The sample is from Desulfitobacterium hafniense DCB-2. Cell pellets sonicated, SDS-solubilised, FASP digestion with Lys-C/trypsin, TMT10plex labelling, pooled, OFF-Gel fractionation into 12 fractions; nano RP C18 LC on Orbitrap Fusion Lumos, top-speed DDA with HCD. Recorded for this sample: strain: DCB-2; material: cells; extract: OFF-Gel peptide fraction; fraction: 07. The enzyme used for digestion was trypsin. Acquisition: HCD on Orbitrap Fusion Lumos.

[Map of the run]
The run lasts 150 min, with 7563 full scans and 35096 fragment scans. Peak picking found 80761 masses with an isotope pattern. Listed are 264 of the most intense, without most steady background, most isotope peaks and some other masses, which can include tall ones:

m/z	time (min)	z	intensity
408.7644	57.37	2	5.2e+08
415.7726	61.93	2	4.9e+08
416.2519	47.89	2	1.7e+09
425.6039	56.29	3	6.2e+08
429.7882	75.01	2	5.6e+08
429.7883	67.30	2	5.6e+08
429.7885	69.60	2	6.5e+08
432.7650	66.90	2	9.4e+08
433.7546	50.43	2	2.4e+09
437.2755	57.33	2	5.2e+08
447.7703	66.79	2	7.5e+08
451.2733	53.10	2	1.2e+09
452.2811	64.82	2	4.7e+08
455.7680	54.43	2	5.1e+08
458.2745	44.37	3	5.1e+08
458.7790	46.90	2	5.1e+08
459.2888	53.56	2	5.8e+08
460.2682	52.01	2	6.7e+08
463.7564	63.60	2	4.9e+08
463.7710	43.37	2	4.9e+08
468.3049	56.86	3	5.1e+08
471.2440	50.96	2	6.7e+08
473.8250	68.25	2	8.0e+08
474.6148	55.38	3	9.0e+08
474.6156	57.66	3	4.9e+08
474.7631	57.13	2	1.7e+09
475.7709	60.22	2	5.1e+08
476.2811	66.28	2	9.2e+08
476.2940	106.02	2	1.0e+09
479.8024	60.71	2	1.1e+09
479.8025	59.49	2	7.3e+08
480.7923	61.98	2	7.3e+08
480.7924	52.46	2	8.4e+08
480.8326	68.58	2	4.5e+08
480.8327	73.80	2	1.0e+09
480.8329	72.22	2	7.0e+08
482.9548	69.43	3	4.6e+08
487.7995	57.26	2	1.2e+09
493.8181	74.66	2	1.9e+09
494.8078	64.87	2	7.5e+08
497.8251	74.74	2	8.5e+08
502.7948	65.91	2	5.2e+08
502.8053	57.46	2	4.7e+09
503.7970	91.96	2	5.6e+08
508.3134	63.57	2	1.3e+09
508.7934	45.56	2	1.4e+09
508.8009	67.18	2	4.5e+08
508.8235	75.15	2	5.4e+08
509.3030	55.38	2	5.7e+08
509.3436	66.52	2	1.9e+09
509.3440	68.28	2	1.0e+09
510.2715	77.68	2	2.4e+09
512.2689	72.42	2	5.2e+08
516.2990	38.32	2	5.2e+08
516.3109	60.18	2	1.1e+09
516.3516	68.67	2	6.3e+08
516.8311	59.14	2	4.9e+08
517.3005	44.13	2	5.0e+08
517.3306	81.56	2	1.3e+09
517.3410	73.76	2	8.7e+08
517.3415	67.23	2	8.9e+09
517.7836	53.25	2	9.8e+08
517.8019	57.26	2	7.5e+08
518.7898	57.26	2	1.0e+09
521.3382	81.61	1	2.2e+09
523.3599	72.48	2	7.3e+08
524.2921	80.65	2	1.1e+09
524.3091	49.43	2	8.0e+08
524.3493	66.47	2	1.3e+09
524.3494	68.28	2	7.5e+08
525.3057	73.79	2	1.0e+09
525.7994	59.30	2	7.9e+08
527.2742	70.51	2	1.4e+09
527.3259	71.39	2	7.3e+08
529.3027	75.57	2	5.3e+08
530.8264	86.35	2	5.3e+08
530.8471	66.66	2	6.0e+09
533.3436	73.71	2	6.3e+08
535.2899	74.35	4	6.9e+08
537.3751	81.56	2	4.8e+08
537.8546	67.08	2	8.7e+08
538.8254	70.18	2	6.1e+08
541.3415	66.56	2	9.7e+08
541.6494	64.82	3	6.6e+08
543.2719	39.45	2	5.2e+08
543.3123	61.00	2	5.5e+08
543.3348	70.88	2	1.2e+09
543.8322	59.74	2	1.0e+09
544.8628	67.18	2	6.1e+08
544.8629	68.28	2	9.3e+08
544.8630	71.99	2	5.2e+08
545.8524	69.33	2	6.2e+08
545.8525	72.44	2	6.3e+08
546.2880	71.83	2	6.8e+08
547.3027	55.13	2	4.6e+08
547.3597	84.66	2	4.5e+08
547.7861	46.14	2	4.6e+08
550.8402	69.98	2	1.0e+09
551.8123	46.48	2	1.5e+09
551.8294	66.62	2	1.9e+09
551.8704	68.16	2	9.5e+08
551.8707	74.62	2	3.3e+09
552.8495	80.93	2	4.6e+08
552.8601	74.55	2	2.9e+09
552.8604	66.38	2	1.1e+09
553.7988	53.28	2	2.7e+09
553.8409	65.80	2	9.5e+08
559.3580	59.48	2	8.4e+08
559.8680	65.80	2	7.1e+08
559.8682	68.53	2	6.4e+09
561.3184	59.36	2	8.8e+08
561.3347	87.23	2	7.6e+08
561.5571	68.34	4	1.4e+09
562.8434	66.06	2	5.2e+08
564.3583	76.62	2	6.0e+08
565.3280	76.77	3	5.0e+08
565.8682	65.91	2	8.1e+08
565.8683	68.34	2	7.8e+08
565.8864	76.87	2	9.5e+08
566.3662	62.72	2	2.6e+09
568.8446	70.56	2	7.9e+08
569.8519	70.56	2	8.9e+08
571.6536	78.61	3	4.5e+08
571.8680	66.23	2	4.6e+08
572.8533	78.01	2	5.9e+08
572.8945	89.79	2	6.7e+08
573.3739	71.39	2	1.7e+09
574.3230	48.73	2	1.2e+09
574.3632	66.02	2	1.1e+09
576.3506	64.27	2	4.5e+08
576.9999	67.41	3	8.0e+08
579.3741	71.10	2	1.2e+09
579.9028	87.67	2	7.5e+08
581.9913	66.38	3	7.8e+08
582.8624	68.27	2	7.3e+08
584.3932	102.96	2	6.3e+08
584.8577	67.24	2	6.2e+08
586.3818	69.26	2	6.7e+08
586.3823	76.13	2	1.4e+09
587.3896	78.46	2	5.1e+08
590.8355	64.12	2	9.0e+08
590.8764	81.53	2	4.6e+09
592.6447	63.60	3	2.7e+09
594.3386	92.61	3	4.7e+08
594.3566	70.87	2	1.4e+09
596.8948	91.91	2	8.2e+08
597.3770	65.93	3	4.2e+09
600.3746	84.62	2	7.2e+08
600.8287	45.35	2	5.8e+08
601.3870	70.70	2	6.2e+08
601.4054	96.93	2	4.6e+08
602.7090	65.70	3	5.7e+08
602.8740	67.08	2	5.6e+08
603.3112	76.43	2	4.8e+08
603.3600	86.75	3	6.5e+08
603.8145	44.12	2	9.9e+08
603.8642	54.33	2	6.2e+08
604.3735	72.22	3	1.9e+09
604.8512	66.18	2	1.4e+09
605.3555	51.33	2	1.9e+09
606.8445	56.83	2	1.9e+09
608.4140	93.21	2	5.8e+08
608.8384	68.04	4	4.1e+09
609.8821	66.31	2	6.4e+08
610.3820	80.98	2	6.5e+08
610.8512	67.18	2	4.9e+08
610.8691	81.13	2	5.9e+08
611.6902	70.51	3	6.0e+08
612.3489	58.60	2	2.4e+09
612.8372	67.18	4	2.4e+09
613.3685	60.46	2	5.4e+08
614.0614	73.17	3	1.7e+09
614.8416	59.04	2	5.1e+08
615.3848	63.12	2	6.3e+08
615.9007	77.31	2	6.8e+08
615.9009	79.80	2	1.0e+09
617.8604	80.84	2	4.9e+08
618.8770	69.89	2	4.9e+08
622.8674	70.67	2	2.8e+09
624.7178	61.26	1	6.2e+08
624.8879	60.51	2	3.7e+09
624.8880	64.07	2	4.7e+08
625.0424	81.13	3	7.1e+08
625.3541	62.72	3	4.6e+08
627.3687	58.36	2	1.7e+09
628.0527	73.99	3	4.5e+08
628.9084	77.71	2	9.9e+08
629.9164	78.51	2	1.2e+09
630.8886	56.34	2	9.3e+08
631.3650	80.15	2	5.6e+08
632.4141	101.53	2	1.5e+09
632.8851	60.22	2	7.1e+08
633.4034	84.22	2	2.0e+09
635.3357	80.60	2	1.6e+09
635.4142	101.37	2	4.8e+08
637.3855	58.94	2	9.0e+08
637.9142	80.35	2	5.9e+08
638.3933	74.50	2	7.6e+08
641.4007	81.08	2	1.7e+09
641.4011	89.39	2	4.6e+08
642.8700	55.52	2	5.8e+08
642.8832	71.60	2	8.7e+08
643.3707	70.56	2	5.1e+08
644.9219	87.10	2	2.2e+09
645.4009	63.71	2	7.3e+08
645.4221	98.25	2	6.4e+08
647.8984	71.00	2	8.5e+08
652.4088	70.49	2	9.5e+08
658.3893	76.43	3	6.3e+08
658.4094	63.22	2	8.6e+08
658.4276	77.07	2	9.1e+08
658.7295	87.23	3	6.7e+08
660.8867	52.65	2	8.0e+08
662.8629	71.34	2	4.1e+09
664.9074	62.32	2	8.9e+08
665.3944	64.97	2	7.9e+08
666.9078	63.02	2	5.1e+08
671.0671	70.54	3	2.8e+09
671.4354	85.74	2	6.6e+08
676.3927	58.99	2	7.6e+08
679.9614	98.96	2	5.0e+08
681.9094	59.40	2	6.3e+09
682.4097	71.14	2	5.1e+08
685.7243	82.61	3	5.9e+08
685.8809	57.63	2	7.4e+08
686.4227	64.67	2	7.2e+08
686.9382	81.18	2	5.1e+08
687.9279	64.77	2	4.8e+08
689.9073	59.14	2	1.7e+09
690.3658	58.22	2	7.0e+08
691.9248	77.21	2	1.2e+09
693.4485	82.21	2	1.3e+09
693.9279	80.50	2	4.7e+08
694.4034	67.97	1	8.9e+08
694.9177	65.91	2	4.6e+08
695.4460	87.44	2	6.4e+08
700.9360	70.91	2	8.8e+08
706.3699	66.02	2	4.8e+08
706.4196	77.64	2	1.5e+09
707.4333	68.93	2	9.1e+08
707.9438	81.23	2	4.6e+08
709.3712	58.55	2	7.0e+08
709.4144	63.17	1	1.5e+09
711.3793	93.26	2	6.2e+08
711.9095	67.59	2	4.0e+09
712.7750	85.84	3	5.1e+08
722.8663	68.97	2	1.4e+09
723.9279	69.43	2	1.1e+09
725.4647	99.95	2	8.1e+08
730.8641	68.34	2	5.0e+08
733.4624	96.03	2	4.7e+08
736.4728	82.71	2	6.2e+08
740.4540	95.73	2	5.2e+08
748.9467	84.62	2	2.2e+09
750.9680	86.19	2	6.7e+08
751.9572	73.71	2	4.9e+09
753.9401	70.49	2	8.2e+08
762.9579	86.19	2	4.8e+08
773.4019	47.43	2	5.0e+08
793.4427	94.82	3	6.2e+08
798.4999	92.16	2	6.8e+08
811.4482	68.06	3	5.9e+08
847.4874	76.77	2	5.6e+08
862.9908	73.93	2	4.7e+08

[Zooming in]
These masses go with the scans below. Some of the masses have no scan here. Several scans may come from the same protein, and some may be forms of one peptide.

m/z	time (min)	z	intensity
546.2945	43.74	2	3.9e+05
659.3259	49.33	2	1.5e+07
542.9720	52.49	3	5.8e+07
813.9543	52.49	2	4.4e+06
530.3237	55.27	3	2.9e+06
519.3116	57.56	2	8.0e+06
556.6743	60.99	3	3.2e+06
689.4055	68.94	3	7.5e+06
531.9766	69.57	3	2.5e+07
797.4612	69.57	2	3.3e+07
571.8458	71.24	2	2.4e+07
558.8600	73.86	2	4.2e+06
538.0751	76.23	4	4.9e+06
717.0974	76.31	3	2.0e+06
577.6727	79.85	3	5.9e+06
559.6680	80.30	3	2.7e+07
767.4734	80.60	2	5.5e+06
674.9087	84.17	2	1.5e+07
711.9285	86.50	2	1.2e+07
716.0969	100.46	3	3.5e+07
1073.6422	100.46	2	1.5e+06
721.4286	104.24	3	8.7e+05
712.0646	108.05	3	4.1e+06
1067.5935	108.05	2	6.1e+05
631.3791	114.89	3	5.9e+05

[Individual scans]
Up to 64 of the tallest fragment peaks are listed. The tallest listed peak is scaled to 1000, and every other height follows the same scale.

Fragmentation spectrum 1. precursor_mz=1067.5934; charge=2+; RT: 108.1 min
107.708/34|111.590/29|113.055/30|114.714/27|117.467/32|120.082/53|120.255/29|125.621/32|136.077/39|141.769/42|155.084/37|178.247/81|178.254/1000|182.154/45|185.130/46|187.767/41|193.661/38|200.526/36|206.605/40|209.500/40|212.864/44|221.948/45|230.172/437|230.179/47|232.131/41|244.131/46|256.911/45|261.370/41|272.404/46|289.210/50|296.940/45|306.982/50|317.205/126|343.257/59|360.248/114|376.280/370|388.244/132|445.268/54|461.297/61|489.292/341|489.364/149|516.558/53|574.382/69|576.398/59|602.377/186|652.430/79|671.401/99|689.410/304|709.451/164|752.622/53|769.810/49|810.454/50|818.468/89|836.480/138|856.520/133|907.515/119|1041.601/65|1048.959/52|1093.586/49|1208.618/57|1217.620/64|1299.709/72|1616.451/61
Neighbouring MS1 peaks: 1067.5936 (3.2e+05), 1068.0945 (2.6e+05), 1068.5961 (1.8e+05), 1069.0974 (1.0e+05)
Peak identities:
y1 376.280
y2 489.364
y3 652.430
y4 709.451
y5 856.520
y7 1041.601
b1 317.205
b2 388.244
b3 489.292
b4 602.377
b5 689.410
b6 836.480
b7 907.515
b9 1093.586
b5-H2O 671.401
b6-H2O 818.468
a1 289.210
a2 360.248
a3 461.297
a4 574.382
imm(F) 120.082
imm(Y) 136.077
whole tag 230.172
Ranking:
  [+229.1629]-SATLSFAGENAFGYLK[+229.1629] - 99%

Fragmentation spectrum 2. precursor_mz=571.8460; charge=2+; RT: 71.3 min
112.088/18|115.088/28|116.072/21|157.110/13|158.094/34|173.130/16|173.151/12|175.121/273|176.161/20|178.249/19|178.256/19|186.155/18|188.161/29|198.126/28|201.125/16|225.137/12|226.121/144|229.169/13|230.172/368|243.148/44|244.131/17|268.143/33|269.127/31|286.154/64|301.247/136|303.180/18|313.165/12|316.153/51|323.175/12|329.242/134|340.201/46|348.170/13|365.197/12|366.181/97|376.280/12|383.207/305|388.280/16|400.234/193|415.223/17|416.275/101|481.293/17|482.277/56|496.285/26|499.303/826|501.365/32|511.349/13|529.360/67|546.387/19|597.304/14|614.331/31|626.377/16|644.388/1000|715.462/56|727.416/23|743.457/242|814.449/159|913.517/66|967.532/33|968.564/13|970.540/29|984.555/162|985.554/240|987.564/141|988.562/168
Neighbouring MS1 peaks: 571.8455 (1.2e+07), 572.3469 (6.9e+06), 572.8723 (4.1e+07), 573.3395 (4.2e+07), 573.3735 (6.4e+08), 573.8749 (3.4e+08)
Peak identities:
y1 175.121
y2 303.180
y3 400.234
y4 499.303
y5 614.331
y6 727.416
y7 814.449
b1 329.242
b2 416.275
b3 529.360
b4 644.388
b5 743.457
b7 968.564
y1-H2O 157.110
y1-NH3 158.094
y2-NH3 286.154
y3-NH3 383.207
y4-H2O 481.293
y4-NH3 482.277
y5-NH3 597.304
b3-H2O 511.349
b4-H2O 626.377
a1 301.247
a2 388.280
a3 501.365
a5 715.462
int. SL-CO 173.130
int. PQ-CO 198.126
int. SL 201.125
int. PQ 226.121
int. SLD 316.153
int. SLDV 415.223
imm(R-NH3) 112.088
whole tag 230.172
Ranking:
  [+229.1629]-VSLDVPQR - 99%

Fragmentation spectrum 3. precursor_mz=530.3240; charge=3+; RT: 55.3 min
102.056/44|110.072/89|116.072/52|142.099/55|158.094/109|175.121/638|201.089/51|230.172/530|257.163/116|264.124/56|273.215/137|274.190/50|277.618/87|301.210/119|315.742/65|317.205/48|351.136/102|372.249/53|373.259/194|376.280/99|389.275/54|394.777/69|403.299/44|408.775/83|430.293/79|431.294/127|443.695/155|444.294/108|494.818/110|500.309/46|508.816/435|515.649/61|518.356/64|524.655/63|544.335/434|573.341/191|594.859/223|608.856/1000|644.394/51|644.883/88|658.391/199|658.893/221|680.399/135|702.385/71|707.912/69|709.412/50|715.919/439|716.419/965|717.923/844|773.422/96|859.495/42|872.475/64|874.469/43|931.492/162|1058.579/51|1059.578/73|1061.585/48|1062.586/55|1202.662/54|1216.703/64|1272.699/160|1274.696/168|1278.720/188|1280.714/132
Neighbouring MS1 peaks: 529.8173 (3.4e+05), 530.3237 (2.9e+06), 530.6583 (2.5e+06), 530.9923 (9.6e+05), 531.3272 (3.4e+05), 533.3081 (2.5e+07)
Peak identities:
y1 175.121
y2 274.190
y3 373.259
y5 573.341
y6 702.385
y7 773.422
y8 874.469
y9 931.492
y10^2 644.883
b1 301.210
b4^2 408.775
b5^2 444.294
b6^2 508.816
b7^2 544.335
b8 1216.703
b8^2 608.856
b9^2 658.391
y1-NH3 158.094
y2-NH3 257.163
a1 273.215
int. AE 201.089
imm(E) 102.056
whole tag 230.172
b9^2 13C 658.893
Ranking:
  [+229.1629]-AK[+229.1629]GTAEAEVVR - 99%

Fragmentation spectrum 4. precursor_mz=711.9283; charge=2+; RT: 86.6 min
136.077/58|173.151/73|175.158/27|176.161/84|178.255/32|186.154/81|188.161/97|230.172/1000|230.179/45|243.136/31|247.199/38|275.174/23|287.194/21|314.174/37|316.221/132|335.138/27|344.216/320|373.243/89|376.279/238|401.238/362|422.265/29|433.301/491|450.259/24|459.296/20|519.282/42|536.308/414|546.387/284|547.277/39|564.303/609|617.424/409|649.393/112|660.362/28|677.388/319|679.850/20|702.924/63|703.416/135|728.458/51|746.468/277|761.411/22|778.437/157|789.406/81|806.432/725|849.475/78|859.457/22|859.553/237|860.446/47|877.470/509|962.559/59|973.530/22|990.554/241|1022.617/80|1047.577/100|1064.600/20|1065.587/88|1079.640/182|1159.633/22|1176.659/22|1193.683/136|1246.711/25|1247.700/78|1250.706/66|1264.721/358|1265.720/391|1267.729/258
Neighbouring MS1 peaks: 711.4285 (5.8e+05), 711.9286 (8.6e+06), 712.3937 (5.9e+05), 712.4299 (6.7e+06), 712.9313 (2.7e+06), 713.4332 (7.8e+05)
Peak identities:
y1 376.279
y2 433.301
y3 546.387
y4 617.424
y5 746.468
y6 859.553
y7 1022.617
y8 1079.640
b1 344.216
b2 401.238
b3 564.303
b4 677.388
b5 806.432
b6 877.470
b7 990.554
b8 1047.577
y5-H2O 728.458
b3-NH3 547.277
b4-NH3 660.362
b5-NH3 789.406
b6-H2O 859.457
b6-NH3 860.446
b7-NH3 973.530
a1 316.221
a2 373.243
a3 536.308
a4 649.393
a5 778.437
a6 849.475
a7 962.559
p-H2O^2 702.924
p-NH3^2 703.416
int. LE 243.136
int. LEA 314.174
imm(Y) 136.077
whole tag 230.172
Ranking:
  [+229.1629]-NGYLEALGK[+229.1629] - 99%

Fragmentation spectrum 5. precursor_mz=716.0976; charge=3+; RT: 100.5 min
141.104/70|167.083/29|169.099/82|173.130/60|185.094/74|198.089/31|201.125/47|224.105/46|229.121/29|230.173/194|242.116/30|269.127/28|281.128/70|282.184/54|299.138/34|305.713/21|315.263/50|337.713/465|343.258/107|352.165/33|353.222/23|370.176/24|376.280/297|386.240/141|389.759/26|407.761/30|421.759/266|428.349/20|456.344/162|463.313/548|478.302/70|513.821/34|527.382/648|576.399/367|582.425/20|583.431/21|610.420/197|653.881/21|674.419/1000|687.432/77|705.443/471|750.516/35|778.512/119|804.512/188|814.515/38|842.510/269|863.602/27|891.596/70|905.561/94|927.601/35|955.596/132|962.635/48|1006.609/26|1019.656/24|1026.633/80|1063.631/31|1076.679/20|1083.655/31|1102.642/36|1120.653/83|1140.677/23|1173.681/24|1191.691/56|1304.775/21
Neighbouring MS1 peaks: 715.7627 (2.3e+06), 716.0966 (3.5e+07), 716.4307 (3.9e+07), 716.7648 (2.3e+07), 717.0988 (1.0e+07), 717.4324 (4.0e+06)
Peak identities:
y1 376.280
y2 463.313
y3 576.399
y4 705.443
y4^2 353.222
y5 804.512
y6 905.561
y7 1006.609
y8 1063.631
y9 1120.653
y10 1191.691
y11 1304.775
b1 343.258
b2 456.344
b3 527.382
b4 674.419
b6 842.510
b7 955.596
b8 1026.633
b9 1083.655
b10 1140.677
y4-H2O 687.432
y9-H2O 1102.642
y10-H2O 1173.681
b4-CH4SO 610.420
b6-CH4SO 778.512
b7-CH4SO 891.596
b8-CH4SO 962.635
b9-CH4SO 1019.656
b10-CH4SO 1076.679
a1 315.263
a2 428.349
a6 814.515
a7 927.601
int. PA-CO 141.104
int. PA 169.099
int. TV-CO 173.130
int. TV 201.125
int. VE 229.121
int. PAL 282.184
whole tag 230.173
Ranking:
  [+229.1629]-ILAM[+15.9949]PALAGGTTVELSK[+229.1629] - 99%

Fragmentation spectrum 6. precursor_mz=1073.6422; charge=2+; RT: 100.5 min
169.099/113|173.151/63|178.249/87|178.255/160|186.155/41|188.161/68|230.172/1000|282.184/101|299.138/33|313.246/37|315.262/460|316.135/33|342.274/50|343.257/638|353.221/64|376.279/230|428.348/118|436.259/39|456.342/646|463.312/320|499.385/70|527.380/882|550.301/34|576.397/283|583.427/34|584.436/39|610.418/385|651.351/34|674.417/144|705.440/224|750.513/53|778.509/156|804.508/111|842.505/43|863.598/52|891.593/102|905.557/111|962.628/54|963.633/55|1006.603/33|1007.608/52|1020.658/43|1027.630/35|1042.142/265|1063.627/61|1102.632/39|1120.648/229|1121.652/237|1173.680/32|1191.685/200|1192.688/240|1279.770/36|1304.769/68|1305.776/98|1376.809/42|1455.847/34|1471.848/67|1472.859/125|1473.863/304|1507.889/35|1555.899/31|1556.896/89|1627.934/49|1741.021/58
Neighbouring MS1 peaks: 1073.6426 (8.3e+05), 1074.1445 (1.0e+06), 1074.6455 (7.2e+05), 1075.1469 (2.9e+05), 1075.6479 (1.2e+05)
Same neutral mass as scan 5, at another charge and at about the same time. Shared peaks include that scan's y4, y5, y6, y7, y8, y9, y10 and y11.
Peak identities:
y1 376.279
y2 463.312
y3 576.397
y4 705.440
y5 804.508
y6 905.557
y7 1006.603
y8 1063.627
y9 1120.648
y10 1191.685
y11 1304.769
y13 1472.859
b1 343.257
b2 456.342
b3 527.380
b4 674.417
b6 842.505
y9-H2O 1102.632
y10-H2O 1173.680
y13-NH3 1455.847
y14-CH4SO 1555.899
b4-CH4SO 610.418
b6-CH4SO 778.509
b7-CH4SO 891.593
b8-CH4SO 962.628
a1 315.262
a2 428.348
a3 499.385
int. PA 169.099
int. PAL 282.184
int. AM[+15.9949]P 316.135
int. PALA 353.221
whole tag 230.172
b8-CH4SO 13C 963.633
y9 13C 1121.652
y10 13C 1192.688
y11 13C 1305.776
Ranking:
  [+229.1629]-ILAM[+15.9949]PALAGGTTVELSK[+229.1629] - 99%

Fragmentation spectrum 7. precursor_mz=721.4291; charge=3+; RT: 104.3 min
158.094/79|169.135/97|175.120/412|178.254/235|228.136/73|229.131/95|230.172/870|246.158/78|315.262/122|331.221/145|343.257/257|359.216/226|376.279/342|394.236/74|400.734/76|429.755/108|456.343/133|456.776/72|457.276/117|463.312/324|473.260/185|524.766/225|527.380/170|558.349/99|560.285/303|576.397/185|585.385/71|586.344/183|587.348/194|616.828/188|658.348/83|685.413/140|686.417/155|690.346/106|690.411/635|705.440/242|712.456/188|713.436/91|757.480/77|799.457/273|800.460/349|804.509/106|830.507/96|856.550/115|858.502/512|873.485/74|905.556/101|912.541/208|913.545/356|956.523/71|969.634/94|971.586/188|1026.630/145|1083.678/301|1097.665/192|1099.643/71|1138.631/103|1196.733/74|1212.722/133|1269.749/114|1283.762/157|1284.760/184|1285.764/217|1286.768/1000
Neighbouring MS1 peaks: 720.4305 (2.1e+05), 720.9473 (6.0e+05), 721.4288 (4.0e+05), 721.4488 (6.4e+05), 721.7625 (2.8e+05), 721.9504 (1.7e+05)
Compared with scan 5, this peptide measures about 15.99 Da heavier. The peaks in common include scan 5's b2, b3, y1, y2, y3, y4, y5 and y6. Shifted by that mass: that scan's b4 to 690.411, b6 to 858.502, b7 to 971.586, b9 to 1099.643.
Peak identities:
y1 376.279
y2 463.312
y3 576.397
y4 705.440
y5 804.509
y6 905.556
b1 343.257
b2 456.343
b3 527.380
b4 690.411
b6 858.502
b7 971.586
b9 1099.643
y10-H2O^2 587.348
y11-H2O 1286.768
a1 315.262
a6 830.507
whole tag 230.172
Ranking:
  [+229.1629]-ILAM[+31.9898]PALAGGTTVELSK[+229.1629] - 90%

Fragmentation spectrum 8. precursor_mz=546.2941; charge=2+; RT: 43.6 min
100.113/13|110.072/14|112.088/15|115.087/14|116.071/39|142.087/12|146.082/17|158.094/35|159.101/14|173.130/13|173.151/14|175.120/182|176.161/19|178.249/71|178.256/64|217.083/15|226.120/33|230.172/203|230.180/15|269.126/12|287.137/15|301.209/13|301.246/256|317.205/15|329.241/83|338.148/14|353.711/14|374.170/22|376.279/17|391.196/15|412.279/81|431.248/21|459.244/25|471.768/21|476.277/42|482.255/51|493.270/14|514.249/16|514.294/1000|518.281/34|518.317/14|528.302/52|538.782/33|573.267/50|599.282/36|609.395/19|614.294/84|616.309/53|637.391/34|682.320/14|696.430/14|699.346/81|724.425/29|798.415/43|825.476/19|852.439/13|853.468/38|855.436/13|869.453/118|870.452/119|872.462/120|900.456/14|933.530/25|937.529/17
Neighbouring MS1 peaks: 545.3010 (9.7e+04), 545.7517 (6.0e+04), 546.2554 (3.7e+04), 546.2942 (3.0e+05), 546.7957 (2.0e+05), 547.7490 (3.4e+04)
Peak identities:
y1 175.120
y3 391.196
y5 616.309
b1 329.241
b2 476.277
y1-NH3 158.094
y2-NH3 287.137
y3-NH3 374.170
y5-NH3 599.282
y6-CH4SO 699.346
b2-CH4SO 412.279
b4-CH4SO 637.391
b5-CH4SO 724.425
b6-CH4SO 853.468
a1 301.246
p-CH4SO^2 514.294
imm(R-NH3) 112.088
whole tag 230.172
Ranking:
  [+229.1629]-VM[+15.9949]PQSER - 45%

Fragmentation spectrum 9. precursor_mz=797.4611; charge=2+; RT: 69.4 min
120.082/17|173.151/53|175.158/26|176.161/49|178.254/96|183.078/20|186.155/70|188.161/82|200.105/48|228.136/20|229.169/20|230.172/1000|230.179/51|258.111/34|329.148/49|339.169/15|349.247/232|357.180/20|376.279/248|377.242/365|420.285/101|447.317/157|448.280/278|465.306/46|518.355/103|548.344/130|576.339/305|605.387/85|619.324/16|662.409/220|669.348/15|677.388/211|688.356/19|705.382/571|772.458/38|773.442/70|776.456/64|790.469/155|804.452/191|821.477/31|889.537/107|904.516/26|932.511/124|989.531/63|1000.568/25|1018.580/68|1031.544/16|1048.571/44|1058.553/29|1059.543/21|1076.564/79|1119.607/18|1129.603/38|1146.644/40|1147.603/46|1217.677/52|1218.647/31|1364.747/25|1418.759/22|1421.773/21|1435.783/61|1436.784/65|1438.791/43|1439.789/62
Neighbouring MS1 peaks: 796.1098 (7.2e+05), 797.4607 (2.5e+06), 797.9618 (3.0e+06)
Peak identities:
y1 376.279
y2 447.317
y3 518.355
y4 605.387
y5 662.409
y6 790.469
y7 889.537
y8 1018.580
y9 1146.644
y10 1217.677
b1 377.242
b2 448.280
b3 576.339
b4 705.382
b5 804.452
b6 932.511
b7 989.531
b8 1076.564
b9 1147.603
b10 1218.647
y6-H2O 772.458
y6-NH3 773.442
y8-H2O 1000.568
b4-NH3 688.356
b8-H2O 1058.553
b8-NH3 1059.543
b9-H2O 1129.603
a1 349.247
a2 420.285
a3 548.344
a4 677.388
a5 776.456
a6 904.516
a8 1048.571
a9 1119.607
int. AQ 200.105
int. VQ 228.136
int. QE 258.111
int. AQE 329.148
int. QEV-H2O 339.169
int. QEV 357.180
imm(F) 120.082
whole tag 230.172
Ranking:
  [+229.1629]-FAQEVQGSAAK[+229.1629] - 99%

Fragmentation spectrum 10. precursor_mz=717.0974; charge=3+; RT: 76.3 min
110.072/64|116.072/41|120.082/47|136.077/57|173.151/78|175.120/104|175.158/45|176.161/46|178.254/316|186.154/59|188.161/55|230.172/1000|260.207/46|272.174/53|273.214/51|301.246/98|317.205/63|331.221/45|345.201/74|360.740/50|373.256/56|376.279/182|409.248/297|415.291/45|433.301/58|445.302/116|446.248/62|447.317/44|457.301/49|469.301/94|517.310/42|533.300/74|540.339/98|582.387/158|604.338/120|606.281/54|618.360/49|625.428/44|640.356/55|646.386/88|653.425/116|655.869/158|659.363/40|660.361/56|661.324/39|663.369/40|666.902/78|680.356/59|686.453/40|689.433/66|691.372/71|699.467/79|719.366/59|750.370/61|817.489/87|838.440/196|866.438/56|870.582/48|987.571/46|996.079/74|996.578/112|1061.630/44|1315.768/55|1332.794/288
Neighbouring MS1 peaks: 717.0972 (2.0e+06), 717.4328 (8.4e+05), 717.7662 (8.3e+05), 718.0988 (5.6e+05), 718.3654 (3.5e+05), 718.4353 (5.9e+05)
Peak identities:
y1 175.120
y2 272.174
y4 686.453
y6 870.582
y10 1332.794
y10^2 666.902
b1 345.201
b3 817.489
b3^2 409.248
b7^2 640.356
y10-NH3 1315.768
a1 317.205
int. LGK[+229.1629]P 625.428
imm(Y) 136.077
whole tag 230.172
Ranking:
  [+229.1629]-DK[+229.1629]N[+0.9840]GYLEALGK[+229.1629]PR - 99%

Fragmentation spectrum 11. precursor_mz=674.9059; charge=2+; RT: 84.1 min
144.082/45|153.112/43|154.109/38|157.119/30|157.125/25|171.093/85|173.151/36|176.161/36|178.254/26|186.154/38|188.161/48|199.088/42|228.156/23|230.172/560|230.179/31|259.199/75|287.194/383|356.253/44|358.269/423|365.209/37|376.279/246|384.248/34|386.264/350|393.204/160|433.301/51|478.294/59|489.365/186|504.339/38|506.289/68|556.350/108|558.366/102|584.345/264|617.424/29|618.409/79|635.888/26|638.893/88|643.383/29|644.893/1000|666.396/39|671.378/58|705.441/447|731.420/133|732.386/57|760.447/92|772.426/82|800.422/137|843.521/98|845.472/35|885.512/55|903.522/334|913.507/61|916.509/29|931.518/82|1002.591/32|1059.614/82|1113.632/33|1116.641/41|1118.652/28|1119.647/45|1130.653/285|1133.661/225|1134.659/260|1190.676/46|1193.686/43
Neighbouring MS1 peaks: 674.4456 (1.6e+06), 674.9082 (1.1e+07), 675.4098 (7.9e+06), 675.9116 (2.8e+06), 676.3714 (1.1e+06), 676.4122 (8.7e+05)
Peak identities:
y1 376.279
y2 433.301
y3 504.339
y4 617.424
y6 843.521
b1 393.204
b2 506.289
b4 732.386
b5 845.472
b6 916.509
y1-H2O 358.269
a1 365.209
a2 478.294
p-NH3^2 666.396
whole tag 230.172
Ranking:
  [+229.1629]-M[+31.9898]LPELAGK[+229.1629] - 40%

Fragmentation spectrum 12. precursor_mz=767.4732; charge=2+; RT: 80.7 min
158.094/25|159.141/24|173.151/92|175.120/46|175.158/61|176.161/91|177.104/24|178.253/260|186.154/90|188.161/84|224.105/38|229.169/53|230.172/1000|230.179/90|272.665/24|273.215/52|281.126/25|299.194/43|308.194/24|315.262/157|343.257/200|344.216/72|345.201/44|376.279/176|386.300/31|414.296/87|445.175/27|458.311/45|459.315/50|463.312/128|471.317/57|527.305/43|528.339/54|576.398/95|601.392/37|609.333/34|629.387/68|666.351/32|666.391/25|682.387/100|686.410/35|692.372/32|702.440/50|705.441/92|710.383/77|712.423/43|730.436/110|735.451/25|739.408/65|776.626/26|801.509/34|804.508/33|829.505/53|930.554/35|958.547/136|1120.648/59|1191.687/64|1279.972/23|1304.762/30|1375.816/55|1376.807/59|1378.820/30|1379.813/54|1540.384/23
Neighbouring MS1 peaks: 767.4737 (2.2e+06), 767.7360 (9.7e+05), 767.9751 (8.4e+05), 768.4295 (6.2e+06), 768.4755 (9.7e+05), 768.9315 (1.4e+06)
Against scan 6, the neutral mass is about 612.34 Da lighter. The peaks in common include scan 6's b1, y1, y2, y3, y4, y5, y9 and y10.
Peak identities:
y1 376.279
y2 463.312
y3 576.398
y4 705.441
y5 804.508
y9 1120.648
y10 1191.687
b1 343.257
b2 414.296
b3 471.317
b4 528.339
b5 629.387
b6 730.436
b7 829.505
b8 958.547
b6-H2O 712.423
a1 315.262
a2 386.300
a5 601.392
a6 702.440
a7 801.509
a8 930.554
whole tag 230.172
Ranking:
  [+229.1629]-LAGGTTVELSK[+229.1629] - 99%

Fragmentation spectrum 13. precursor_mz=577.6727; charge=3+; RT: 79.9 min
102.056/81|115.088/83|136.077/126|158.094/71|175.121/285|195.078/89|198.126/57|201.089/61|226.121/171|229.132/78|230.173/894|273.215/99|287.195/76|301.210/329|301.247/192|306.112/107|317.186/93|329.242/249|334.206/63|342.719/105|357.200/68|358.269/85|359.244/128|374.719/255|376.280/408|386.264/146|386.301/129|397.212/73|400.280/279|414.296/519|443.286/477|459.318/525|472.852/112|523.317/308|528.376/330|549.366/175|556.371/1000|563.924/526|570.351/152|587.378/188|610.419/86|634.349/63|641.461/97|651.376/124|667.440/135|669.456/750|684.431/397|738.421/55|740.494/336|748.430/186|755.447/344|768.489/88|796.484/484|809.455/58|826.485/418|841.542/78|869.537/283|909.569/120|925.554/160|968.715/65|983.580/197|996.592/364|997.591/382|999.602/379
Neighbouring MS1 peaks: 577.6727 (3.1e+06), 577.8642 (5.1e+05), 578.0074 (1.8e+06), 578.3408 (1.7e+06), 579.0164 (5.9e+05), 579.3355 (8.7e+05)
Peak identities:
y1 376.280
y2 523.317
y3 651.376
y4 748.430
y4^2 374.719
b1 287.195
b2 386.264
b3 443.286
b4 556.371
b5 669.456
b6 740.494
b7 869.537
b8 983.580
y2-CH4SO 459.318
y3-CH4SO 587.378
y3-NH3 634.349
y4-CH4SO 684.431
y4-CH4SO^2 342.719
a2 358.269
a4 528.376
a5 641.461
a7 841.542
imm(E) 102.056
whole tag 230.173
Ranking:
  [+229.1629]-GVGILAENPQM[+15.9949]K[+229.1629] - 99%
Looks chimeric with: [+229.1629]-VAPLGEIAR, charge 2, m/z 577.86; its peaks: y1 175.121, y3 359.244, b2 400.280, b4 610.419, b5 667.440, y7 755.447, b6 796.484, y8 826.485, b7 909.569

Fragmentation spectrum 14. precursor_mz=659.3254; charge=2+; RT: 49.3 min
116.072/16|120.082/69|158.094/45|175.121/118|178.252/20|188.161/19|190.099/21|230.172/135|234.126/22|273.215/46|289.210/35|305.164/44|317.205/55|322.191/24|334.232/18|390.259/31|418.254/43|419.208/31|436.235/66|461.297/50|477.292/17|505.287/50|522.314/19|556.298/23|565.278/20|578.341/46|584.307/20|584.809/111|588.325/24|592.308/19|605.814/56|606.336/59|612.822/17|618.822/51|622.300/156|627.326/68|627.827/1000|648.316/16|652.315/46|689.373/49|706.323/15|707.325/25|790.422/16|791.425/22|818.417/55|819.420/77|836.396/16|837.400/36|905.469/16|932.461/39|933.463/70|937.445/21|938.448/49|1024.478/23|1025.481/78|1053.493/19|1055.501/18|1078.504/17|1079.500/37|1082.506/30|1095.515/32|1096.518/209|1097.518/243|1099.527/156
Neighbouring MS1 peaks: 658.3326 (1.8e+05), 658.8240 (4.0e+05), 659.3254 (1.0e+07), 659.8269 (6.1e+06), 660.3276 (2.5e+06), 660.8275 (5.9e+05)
Peak identities:
y1 175.121
y2 322.191
y3 436.235
y4 565.278
b1 317.205
b2 418.254
b3 505.287
b4 606.336
y1-NH3 158.094
y2-NH3 305.164
y3-NH3 419.208
y5-CH4SO 648.316
y7-CH4SO 836.396
y8-CH4SO 937.445
b4-H2O 588.325
b5-CH4SO 689.373
b6-CH4SO 818.417
b7-CH4SO 932.461
a1 289.210
a2 390.259
a3 477.292
a4 578.341
p-CH4SO^2 627.326
imm(F) 120.082
whole tag 230.172
Ranking:
  [+229.1629]-STSTM[+15.9949]ENFR - 99%

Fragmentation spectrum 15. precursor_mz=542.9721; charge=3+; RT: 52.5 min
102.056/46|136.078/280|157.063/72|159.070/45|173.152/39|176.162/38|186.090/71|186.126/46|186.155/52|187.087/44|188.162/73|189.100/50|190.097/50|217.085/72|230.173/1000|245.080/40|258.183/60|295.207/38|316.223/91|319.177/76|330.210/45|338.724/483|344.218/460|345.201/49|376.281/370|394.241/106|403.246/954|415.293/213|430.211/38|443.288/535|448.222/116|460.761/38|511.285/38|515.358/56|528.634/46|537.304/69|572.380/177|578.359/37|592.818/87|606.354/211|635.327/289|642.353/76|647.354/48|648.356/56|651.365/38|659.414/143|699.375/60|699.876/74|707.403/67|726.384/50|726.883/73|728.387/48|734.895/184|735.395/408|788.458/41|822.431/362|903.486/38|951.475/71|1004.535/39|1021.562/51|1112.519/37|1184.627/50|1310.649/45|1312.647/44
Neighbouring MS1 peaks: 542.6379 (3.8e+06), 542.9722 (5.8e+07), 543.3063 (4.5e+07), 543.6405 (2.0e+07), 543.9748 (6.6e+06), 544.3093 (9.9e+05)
Peak identities:
y1 376.281
y3^2 295.207
y4^2 338.724
y5^2 403.246
y6^2 460.761
y7 1021.562
y7^2 511.285
y8 1184.627
y8^2 592.818
y9^2 642.353
b1 344.218
b2 443.288
b3 606.354
b4 707.403
b5 822.431
b6 951.475
y2-NH3 515.358
y2-NH3^2 258.183
y3-NH3 572.380
y4-NH3 659.414
y4-NH3^2 330.210
y5-NH3 788.458
y5-H2O^2 394.241
y6-NH3 903.486
y7-NH3 1004.535
a1 316.223
a2 415.293
a3 578.359
p-NH3^3 537.304
int. TD 217.085
int. DE 245.080
int. ESGR 430.211
imm(E) 102.056
imm(Y) 136.078
whole tag 230.173
Ranking:
  [+229.1629]-NVYTDESGRK[+229.1629] - 99%

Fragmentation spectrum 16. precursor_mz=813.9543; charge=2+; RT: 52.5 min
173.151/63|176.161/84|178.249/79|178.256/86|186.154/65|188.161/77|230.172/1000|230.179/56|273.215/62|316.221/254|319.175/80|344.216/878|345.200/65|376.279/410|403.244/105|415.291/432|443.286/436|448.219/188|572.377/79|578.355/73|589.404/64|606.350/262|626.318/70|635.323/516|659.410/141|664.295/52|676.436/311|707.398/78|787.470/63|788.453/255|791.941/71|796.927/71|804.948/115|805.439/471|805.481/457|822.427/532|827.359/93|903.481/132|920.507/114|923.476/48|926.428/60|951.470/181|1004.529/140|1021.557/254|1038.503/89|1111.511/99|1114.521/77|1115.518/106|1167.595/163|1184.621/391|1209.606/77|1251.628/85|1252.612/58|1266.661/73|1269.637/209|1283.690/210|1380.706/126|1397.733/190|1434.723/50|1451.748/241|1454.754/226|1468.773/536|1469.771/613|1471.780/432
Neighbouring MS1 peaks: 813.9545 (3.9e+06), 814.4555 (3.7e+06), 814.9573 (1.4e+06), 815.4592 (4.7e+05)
Same neutral mass as scan 15, in a different charge state and at about the same time. Shared peaks include scan 15's b3, b4, b5, b6, y1, y5^2, y7 and y8.
Peak identities:
y1 376.279
y3 589.404
y4 676.436
y5 805.481
y5^2 403.244
y6 920.507
y7 1021.557
y8 1184.621
y9 1283.690
b1 344.216
b2 443.286
b3 606.350
b4 707.398
b5 822.427
b6 951.470
b7 1038.503
b9 1251.628
b9^2 626.318
y3-NH3 572.377
y4-NH3 659.410
y5-H2O 787.470
y5-NH3 788.453
y6-NH3 903.481
y7-NH3 1004.529
y8-NH3 1167.595
y9-NH3 1266.661
a1 316.221
a2 415.291
a3 578.355
a6 923.476
p-H2O^2 804.948
p-NH3^2 805.439
whole tag 230.172
Ranking:
  [+229.1629]-NVYTDESGRK[+229.1629] - 99%

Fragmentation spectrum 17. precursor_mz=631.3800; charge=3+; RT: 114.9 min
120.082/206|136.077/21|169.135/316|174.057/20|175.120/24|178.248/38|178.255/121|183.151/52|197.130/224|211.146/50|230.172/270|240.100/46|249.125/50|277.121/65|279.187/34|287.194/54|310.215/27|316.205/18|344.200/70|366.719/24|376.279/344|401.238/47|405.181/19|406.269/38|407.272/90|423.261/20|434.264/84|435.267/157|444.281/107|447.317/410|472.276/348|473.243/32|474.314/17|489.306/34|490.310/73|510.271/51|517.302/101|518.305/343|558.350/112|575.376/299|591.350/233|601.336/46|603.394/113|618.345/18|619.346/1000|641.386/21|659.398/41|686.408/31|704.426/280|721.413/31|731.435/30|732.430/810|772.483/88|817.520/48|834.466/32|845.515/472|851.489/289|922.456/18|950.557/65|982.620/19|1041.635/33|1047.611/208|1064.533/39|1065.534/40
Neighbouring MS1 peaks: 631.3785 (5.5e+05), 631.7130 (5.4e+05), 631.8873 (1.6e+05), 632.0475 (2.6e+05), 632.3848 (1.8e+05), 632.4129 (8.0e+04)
Peak identities:
y1 376.279
y2 447.317
y3 575.376
y4 704.426
y5 851.489
y6 950.557
y7 1047.611
b1 287.194
b3 401.238
b4 472.276
b5 619.346
b6 732.430
b7 845.515
b9 1041.635
y3-NH3 558.350
y4-H2O 686.408
y4-NH3^2 344.200
y5-NH3 834.466
b5-H2O 601.336
a4 444.281
a5 591.350
a7 817.520
int. PV-CO 169.135
int. LP-CO 183.151
int. PV 197.130
int. LP 211.146
int. FQ[+0.9840]-CO 249.125
int. FQ[+0.9840] 277.121
int. LPV 310.215
int. FQ[+0.9840]Q 405.181
int. PVFQ[+0.9840] 473.243
imm(F) 120.082
whole tag 230.172
Ranking:
  [+229.1629]-GGGAFILPVFQ[+0.9840]QAK[+229.1629] - 98%

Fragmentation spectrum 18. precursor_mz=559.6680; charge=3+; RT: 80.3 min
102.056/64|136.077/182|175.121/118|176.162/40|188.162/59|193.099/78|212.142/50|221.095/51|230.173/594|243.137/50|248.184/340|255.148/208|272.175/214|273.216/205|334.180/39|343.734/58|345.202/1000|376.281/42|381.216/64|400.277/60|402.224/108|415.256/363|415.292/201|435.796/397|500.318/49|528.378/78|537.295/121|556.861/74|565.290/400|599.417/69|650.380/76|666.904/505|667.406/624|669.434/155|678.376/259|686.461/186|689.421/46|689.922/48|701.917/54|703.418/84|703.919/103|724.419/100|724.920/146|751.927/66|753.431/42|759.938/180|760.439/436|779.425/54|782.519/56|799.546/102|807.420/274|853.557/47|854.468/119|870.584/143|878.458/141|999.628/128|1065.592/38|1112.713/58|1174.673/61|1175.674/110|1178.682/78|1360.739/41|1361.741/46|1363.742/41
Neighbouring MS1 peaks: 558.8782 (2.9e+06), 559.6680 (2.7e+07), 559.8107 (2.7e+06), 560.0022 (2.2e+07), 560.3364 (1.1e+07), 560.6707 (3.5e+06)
Relative to scan 10, the neutral mass is about 472.29 Da lighter. Shared peaks include that scan's y1, y2, y4, y6 and y10^2. Shifted by that mass: that scan's b3 to 345.202 (b1 here).
Peak identities:
y1 175.121
y2 272.175
y4 686.461
y4^2 343.734
y5 799.546
y5^2 400.277
y6 870.584
y6^2 435.796
y7 999.628
y7^2 500.318
y8 1112.713
y8^2 556.861
y10^2 666.904
b1 345.202
b2 402.224
b3 565.290
b4 678.376
b5 807.420
b6 878.458
b9^2 703.418
y2-NH3 255.148
y4-NH3 669.434
y5-NH3 782.519
y6-NH3 853.557
a3 537.295
a4 650.380
a5 779.425
int. GY-CO 193.099
int. GY 221.095
int. LE 243.137
int. GYL 334.180
int. GK[+229.1629] 415.292
int. LGK[+229.1629] 528.378
int. ALGK[+229.1629] 599.417
imm(E) 102.056
imm(Y) 136.077
whole tag 230.173
y10^2 13C 667.406
b9^2 13C 703.919
Ranking:
  [+229.1629]-N[+0.9840]GYLEALGK[+229.1629]PR - 99%

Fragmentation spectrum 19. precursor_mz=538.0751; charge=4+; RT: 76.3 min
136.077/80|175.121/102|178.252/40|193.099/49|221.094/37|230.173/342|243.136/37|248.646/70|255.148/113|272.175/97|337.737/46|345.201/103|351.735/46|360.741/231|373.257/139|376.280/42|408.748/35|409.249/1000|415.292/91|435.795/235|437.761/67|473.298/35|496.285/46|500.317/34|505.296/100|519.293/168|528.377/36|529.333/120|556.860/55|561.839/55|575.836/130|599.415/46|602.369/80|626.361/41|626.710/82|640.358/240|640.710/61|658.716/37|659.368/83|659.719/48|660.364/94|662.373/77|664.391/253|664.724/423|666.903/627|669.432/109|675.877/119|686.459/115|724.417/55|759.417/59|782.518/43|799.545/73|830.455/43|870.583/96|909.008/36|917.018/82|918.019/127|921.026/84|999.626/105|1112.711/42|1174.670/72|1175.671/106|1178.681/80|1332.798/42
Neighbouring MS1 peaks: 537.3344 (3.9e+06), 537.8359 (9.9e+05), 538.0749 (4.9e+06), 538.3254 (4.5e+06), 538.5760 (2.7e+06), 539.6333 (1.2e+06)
Same neutral mass as scan 10, in a different charge state and at about the same time. Recurring here: that scan's b3^2, b7^2, y1, y2, y4, y6, y10 and y10^2.
Peak identities:
y1 175.121
y2 272.175
y4 686.459
y5 799.545
y6 870.583
y6^2 435.795
y7 999.626
y7^2 500.317
y8 1112.711
y8^2 556.860
y10 1332.798
y10^2 666.903
y11^2 724.417
y12^3 602.369
b1 345.201
b2^2 351.735
b3^2 409.249
b4^2 437.761
b5^2 519.293
b6^2 575.836
b7^2 640.358
b8^2 675.877
b11^3 626.710
y2-NH3 255.148
y4-NH3 669.432
y5-NH3 782.518
int. GY-CO 193.099
int. GY 221.094
int. LE 243.136
int. GK[+229.1629] 415.292
int. K[+229.1629]N[+0.9840] 473.298
int. LGK[+229.1629] 528.377
int. ALGK[+229.1629] 599.415
imm(Y) 136.077
whole tag 230.173
Ranking:
  [+229.1629]-DK[+229.1629]N[+0.9840]GYLEALGK[+229.1629]PR - 99%

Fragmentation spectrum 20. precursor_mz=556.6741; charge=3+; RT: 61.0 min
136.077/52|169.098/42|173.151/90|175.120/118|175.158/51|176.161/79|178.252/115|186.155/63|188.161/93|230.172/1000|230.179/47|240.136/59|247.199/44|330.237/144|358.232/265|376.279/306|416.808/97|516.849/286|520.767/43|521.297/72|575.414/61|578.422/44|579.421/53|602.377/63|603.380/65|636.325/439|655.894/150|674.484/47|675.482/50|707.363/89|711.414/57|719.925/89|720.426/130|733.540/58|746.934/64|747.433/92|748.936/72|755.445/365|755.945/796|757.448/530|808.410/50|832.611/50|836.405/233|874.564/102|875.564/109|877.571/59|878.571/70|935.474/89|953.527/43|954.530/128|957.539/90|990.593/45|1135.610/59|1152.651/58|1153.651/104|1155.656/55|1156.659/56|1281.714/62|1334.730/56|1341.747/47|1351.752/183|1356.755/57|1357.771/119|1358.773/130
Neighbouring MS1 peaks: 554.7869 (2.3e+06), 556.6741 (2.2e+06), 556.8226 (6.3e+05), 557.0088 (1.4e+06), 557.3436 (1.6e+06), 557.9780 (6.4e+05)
Peak identities:
y1 376.279
y2 733.540
y3 832.611
y3^2 416.808
y5^2 516.849
y7^2 655.894
b1 358.232
b2 521.297
b3 636.325
b4 707.363
b5 836.405
b6 935.474
a1 330.237
a5 808.410
imm(Y) 136.077
whole tag 230.172
Ranking:
  [+229.1629]-QYDAEVK[+229.1629]K[+229.1629] - 99%

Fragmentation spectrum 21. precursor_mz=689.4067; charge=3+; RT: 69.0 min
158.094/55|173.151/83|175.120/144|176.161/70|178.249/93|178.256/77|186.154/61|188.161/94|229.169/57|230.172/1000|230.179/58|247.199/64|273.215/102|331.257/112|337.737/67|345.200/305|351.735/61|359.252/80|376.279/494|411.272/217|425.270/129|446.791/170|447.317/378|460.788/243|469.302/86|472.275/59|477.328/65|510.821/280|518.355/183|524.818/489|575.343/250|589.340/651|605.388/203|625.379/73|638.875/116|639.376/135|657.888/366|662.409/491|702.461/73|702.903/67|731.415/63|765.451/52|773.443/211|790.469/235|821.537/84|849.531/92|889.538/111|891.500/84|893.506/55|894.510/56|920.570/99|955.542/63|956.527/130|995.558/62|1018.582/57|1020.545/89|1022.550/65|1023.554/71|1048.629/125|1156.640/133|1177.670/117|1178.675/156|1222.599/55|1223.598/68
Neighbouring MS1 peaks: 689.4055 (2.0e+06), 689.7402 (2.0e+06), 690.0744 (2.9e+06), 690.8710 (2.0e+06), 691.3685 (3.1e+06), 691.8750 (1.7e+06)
Against scan 9, the neutral mass is about 472.29 Da heavier. Recurring here: that scan's y1, y2, y3, y4, y5, y6, y7 and y8. Moved by the same mass: scan 9's b1 to 849.531 (b3 here), b2 to 920.570 (b4 here), b3 to 1048.629 (b5 here), b4 to 1177.670 (b6 here).
Peak identities:
y1 376.279
y2 447.317
y3 518.355
y4 605.388
y5 662.409
y6 790.469
y7 889.538
y8 1018.582
b1 345.200
b2 702.461
b2^2 351.735
b3 849.531
b3^2 425.270
b4 920.570
b4^2 460.788
b5 1048.629
b5^2 524.818
b6 1177.670
b6^2 589.340
b7^2 638.875
b8^2 702.903
b9^2 731.415
y1-NH3 359.252
y6-NH3 773.443
a3 821.537
whole tag 230.172
b7^2 13C 639.376
b6 13C 1178.675
Ranking:
  [+229.1629]-DK[+229.1629]FAQEVQGSAAK[+229.1629] - 99%

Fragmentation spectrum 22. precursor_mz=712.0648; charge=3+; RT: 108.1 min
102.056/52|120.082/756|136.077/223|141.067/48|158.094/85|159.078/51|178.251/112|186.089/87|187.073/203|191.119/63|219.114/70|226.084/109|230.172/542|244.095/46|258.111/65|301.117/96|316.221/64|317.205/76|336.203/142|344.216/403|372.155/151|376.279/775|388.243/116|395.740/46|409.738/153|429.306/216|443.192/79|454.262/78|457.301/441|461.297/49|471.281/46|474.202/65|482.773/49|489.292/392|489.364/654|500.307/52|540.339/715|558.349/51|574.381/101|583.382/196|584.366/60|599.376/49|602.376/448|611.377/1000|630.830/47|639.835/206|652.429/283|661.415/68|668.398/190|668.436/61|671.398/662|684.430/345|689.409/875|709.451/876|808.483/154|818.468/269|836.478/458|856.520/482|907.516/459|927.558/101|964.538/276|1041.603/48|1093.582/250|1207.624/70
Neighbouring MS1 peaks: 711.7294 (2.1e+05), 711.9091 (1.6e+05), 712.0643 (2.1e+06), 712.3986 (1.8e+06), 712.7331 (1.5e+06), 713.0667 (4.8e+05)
The same neutral mass as scan 1, at another charge and at about the same time. The peaks in common include that scan's b7, b9, y1, y2, y3, y4, y5 and y7.
Peak identities:
y1 376.279
y2 489.364
y3 652.429
y4 709.451
y5 856.520
y6 927.558
y7 1041.603
b1 317.205
b2 388.243
b3 489.292
b4 602.376
b5 689.409
b6 836.478
b7 907.516
b8 964.538
b9 1093.582
b10 1207.624
b3-H2O 471.281
b4-H2O 584.366
b5-H2O 671.398
b6-H2O 818.468
a3 461.297
a4 574.381
a5 661.415
a6 808.483
int. NA-CO 158.094
int. GE-CO 159.078
int. NA 186.089
int. GE 187.073
int. FA-CO 191.119
int. FA 219.114
int. EN-H2O 226.084
int. EN 244.095
int. AGE 258.111
int. GEN 301.117
int. AGEN 372.155
imm(E) 102.056
imm(F) 120.082
imm(Y) 136.077
whole tag 230.172
Ranking:
  [+229.1629]-SATLSFAGENAFGYLK[+229.1629] - 99%

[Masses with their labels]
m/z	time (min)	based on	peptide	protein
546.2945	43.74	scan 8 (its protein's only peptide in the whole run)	[+229.1629]-VM[+15.9949]PQSER (only a guess)	ComEC/Rec2-related protein (B8FUQ2), if the peptide is right (rests on one peptide)
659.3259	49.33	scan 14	[+229.1629]-STSTM[+15.9949]ENFR	DUF218 domain-containing protein (B8G1S0)
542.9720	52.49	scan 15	[+229.1629]-NVYTDESGRK[+229.1629]	Band 7 protein (B8G2I2)
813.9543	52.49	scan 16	[+229.1629]-NVYTDESGRK[+229.1629]	Band 7 protein (B8G2I2)
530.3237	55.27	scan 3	[+229.1629]-AK[+229.1629]GTAEAEVVR	Band 7 protein (B8G2I2)
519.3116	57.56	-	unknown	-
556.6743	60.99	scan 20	[+229.1629]-QYDAEVK[+229.1629]K[+229.1629]	Band 7 protein (B8G2I2)
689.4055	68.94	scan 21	[+229.1629]-DK[+229.1629]FAQEVQGSAAK[+229.1629]	Band 7 protein (B8G2I2)
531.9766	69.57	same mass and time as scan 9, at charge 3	[+229.1629]-FAQEVQGSAAK[+229.1629]	Band 7 protein (B8G2I2)
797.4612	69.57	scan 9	[+229.1629]-FAQEVQGSAAK[+229.1629]	Band 7 protein (B8G2I2)
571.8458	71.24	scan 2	[+229.1629]-VSLDVPQR	prfB
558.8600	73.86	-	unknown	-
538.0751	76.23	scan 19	[+229.1629]-DK[+229.1629]N[+0.9840]GYLEALGK[+229.1629]PR	Band 7 protein (B8G2I2)
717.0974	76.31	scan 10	[+229.1629]-DK[+229.1629]N[+0.9840]GYLEALGK[+229.1629]PR	Band 7 protein (B8G2I2)
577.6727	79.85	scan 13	[+229.1629]-GVGILAENPQM[+15.9949]K[+229.1629]	DUF218 domain-containing protein (B8G1S0)
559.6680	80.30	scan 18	[+229.1629]-N[+0.9840]GYLEALGK[+229.1629]PR	Band 7 protein (B8G2I2)
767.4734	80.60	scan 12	[+229.1629]-LAGGTTVELSK[+229.1629]	NADH-quinone oxidoreductase subunit J (B8FRK1)
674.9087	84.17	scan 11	[+229.1629]-M[+31.9898]LPELAGK[+229.1629] (only a guess)	Band 7 protein (B8G2I2), if the peptide is right
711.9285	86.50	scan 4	[+229.1629]-NGYLEALGK[+229.1629]	Band 7 protein (B8G2I2)
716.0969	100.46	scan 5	[+229.1629]-ILAM[+15.9949]PALAGGTTVELSK[+229.1629]	NADH-quinone oxidoreductase subunit J (B8FRK1)
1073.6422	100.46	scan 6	[+229.1629]-ILAM[+15.9949]PALAGGTTVELSK[+229.1629]	NADH-quinone oxidoreductase subunit J (B8FRK1)
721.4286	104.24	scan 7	[+229.1629]-ILAM[+31.9898]PALAGGTTVELSK[+229.1629]	NADH-quinone oxidoreductase subunit J (B8FRK1)
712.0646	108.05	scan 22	[+229.1629]-SATLSFAGENAFGYLK[+229.1629]	prfB
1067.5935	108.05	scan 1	[+229.1629]-SATLSFAGENAFGYLK[+229.1629]	prfB
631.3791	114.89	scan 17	[+229.1629]-GGGAFILPVFQ[+0.9840]QAK[+229.1629]	Band 7 protein (B8G2I2)

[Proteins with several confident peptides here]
- Scans 1, 2 and 22: 2 peptides of Peptide chain release factor 2 (prfB, B8FYY9). These scans cover residues 21-28 and 176-191 of its 368 residues.
- Scans 3, 4, 9, 10, 15, 16, 17, 18, 19, 20 and 21: 9 peptides of Band 7 protein (Dhaf_3314, B8G2I2). These scans cover residues 46-55, 61-74, 159-171, 190-202, 312-319 and 374-384 of its 495 residues. Scan 11 may belong here too.
- Scans 5, 6, 7 and 12: 2 peptides of NADH-quinone oxidoreductase subunit J (Dhaf_3745, B8FRK1). These scans cover residues 119-135 of its 170 residues.
- Scans 13 and 14: 2 peptides of DUF218 domain-containing protein (Dhaf_0376, B8G1S0). These scans cover residues 128-139 and 178-186 of its 258 residues.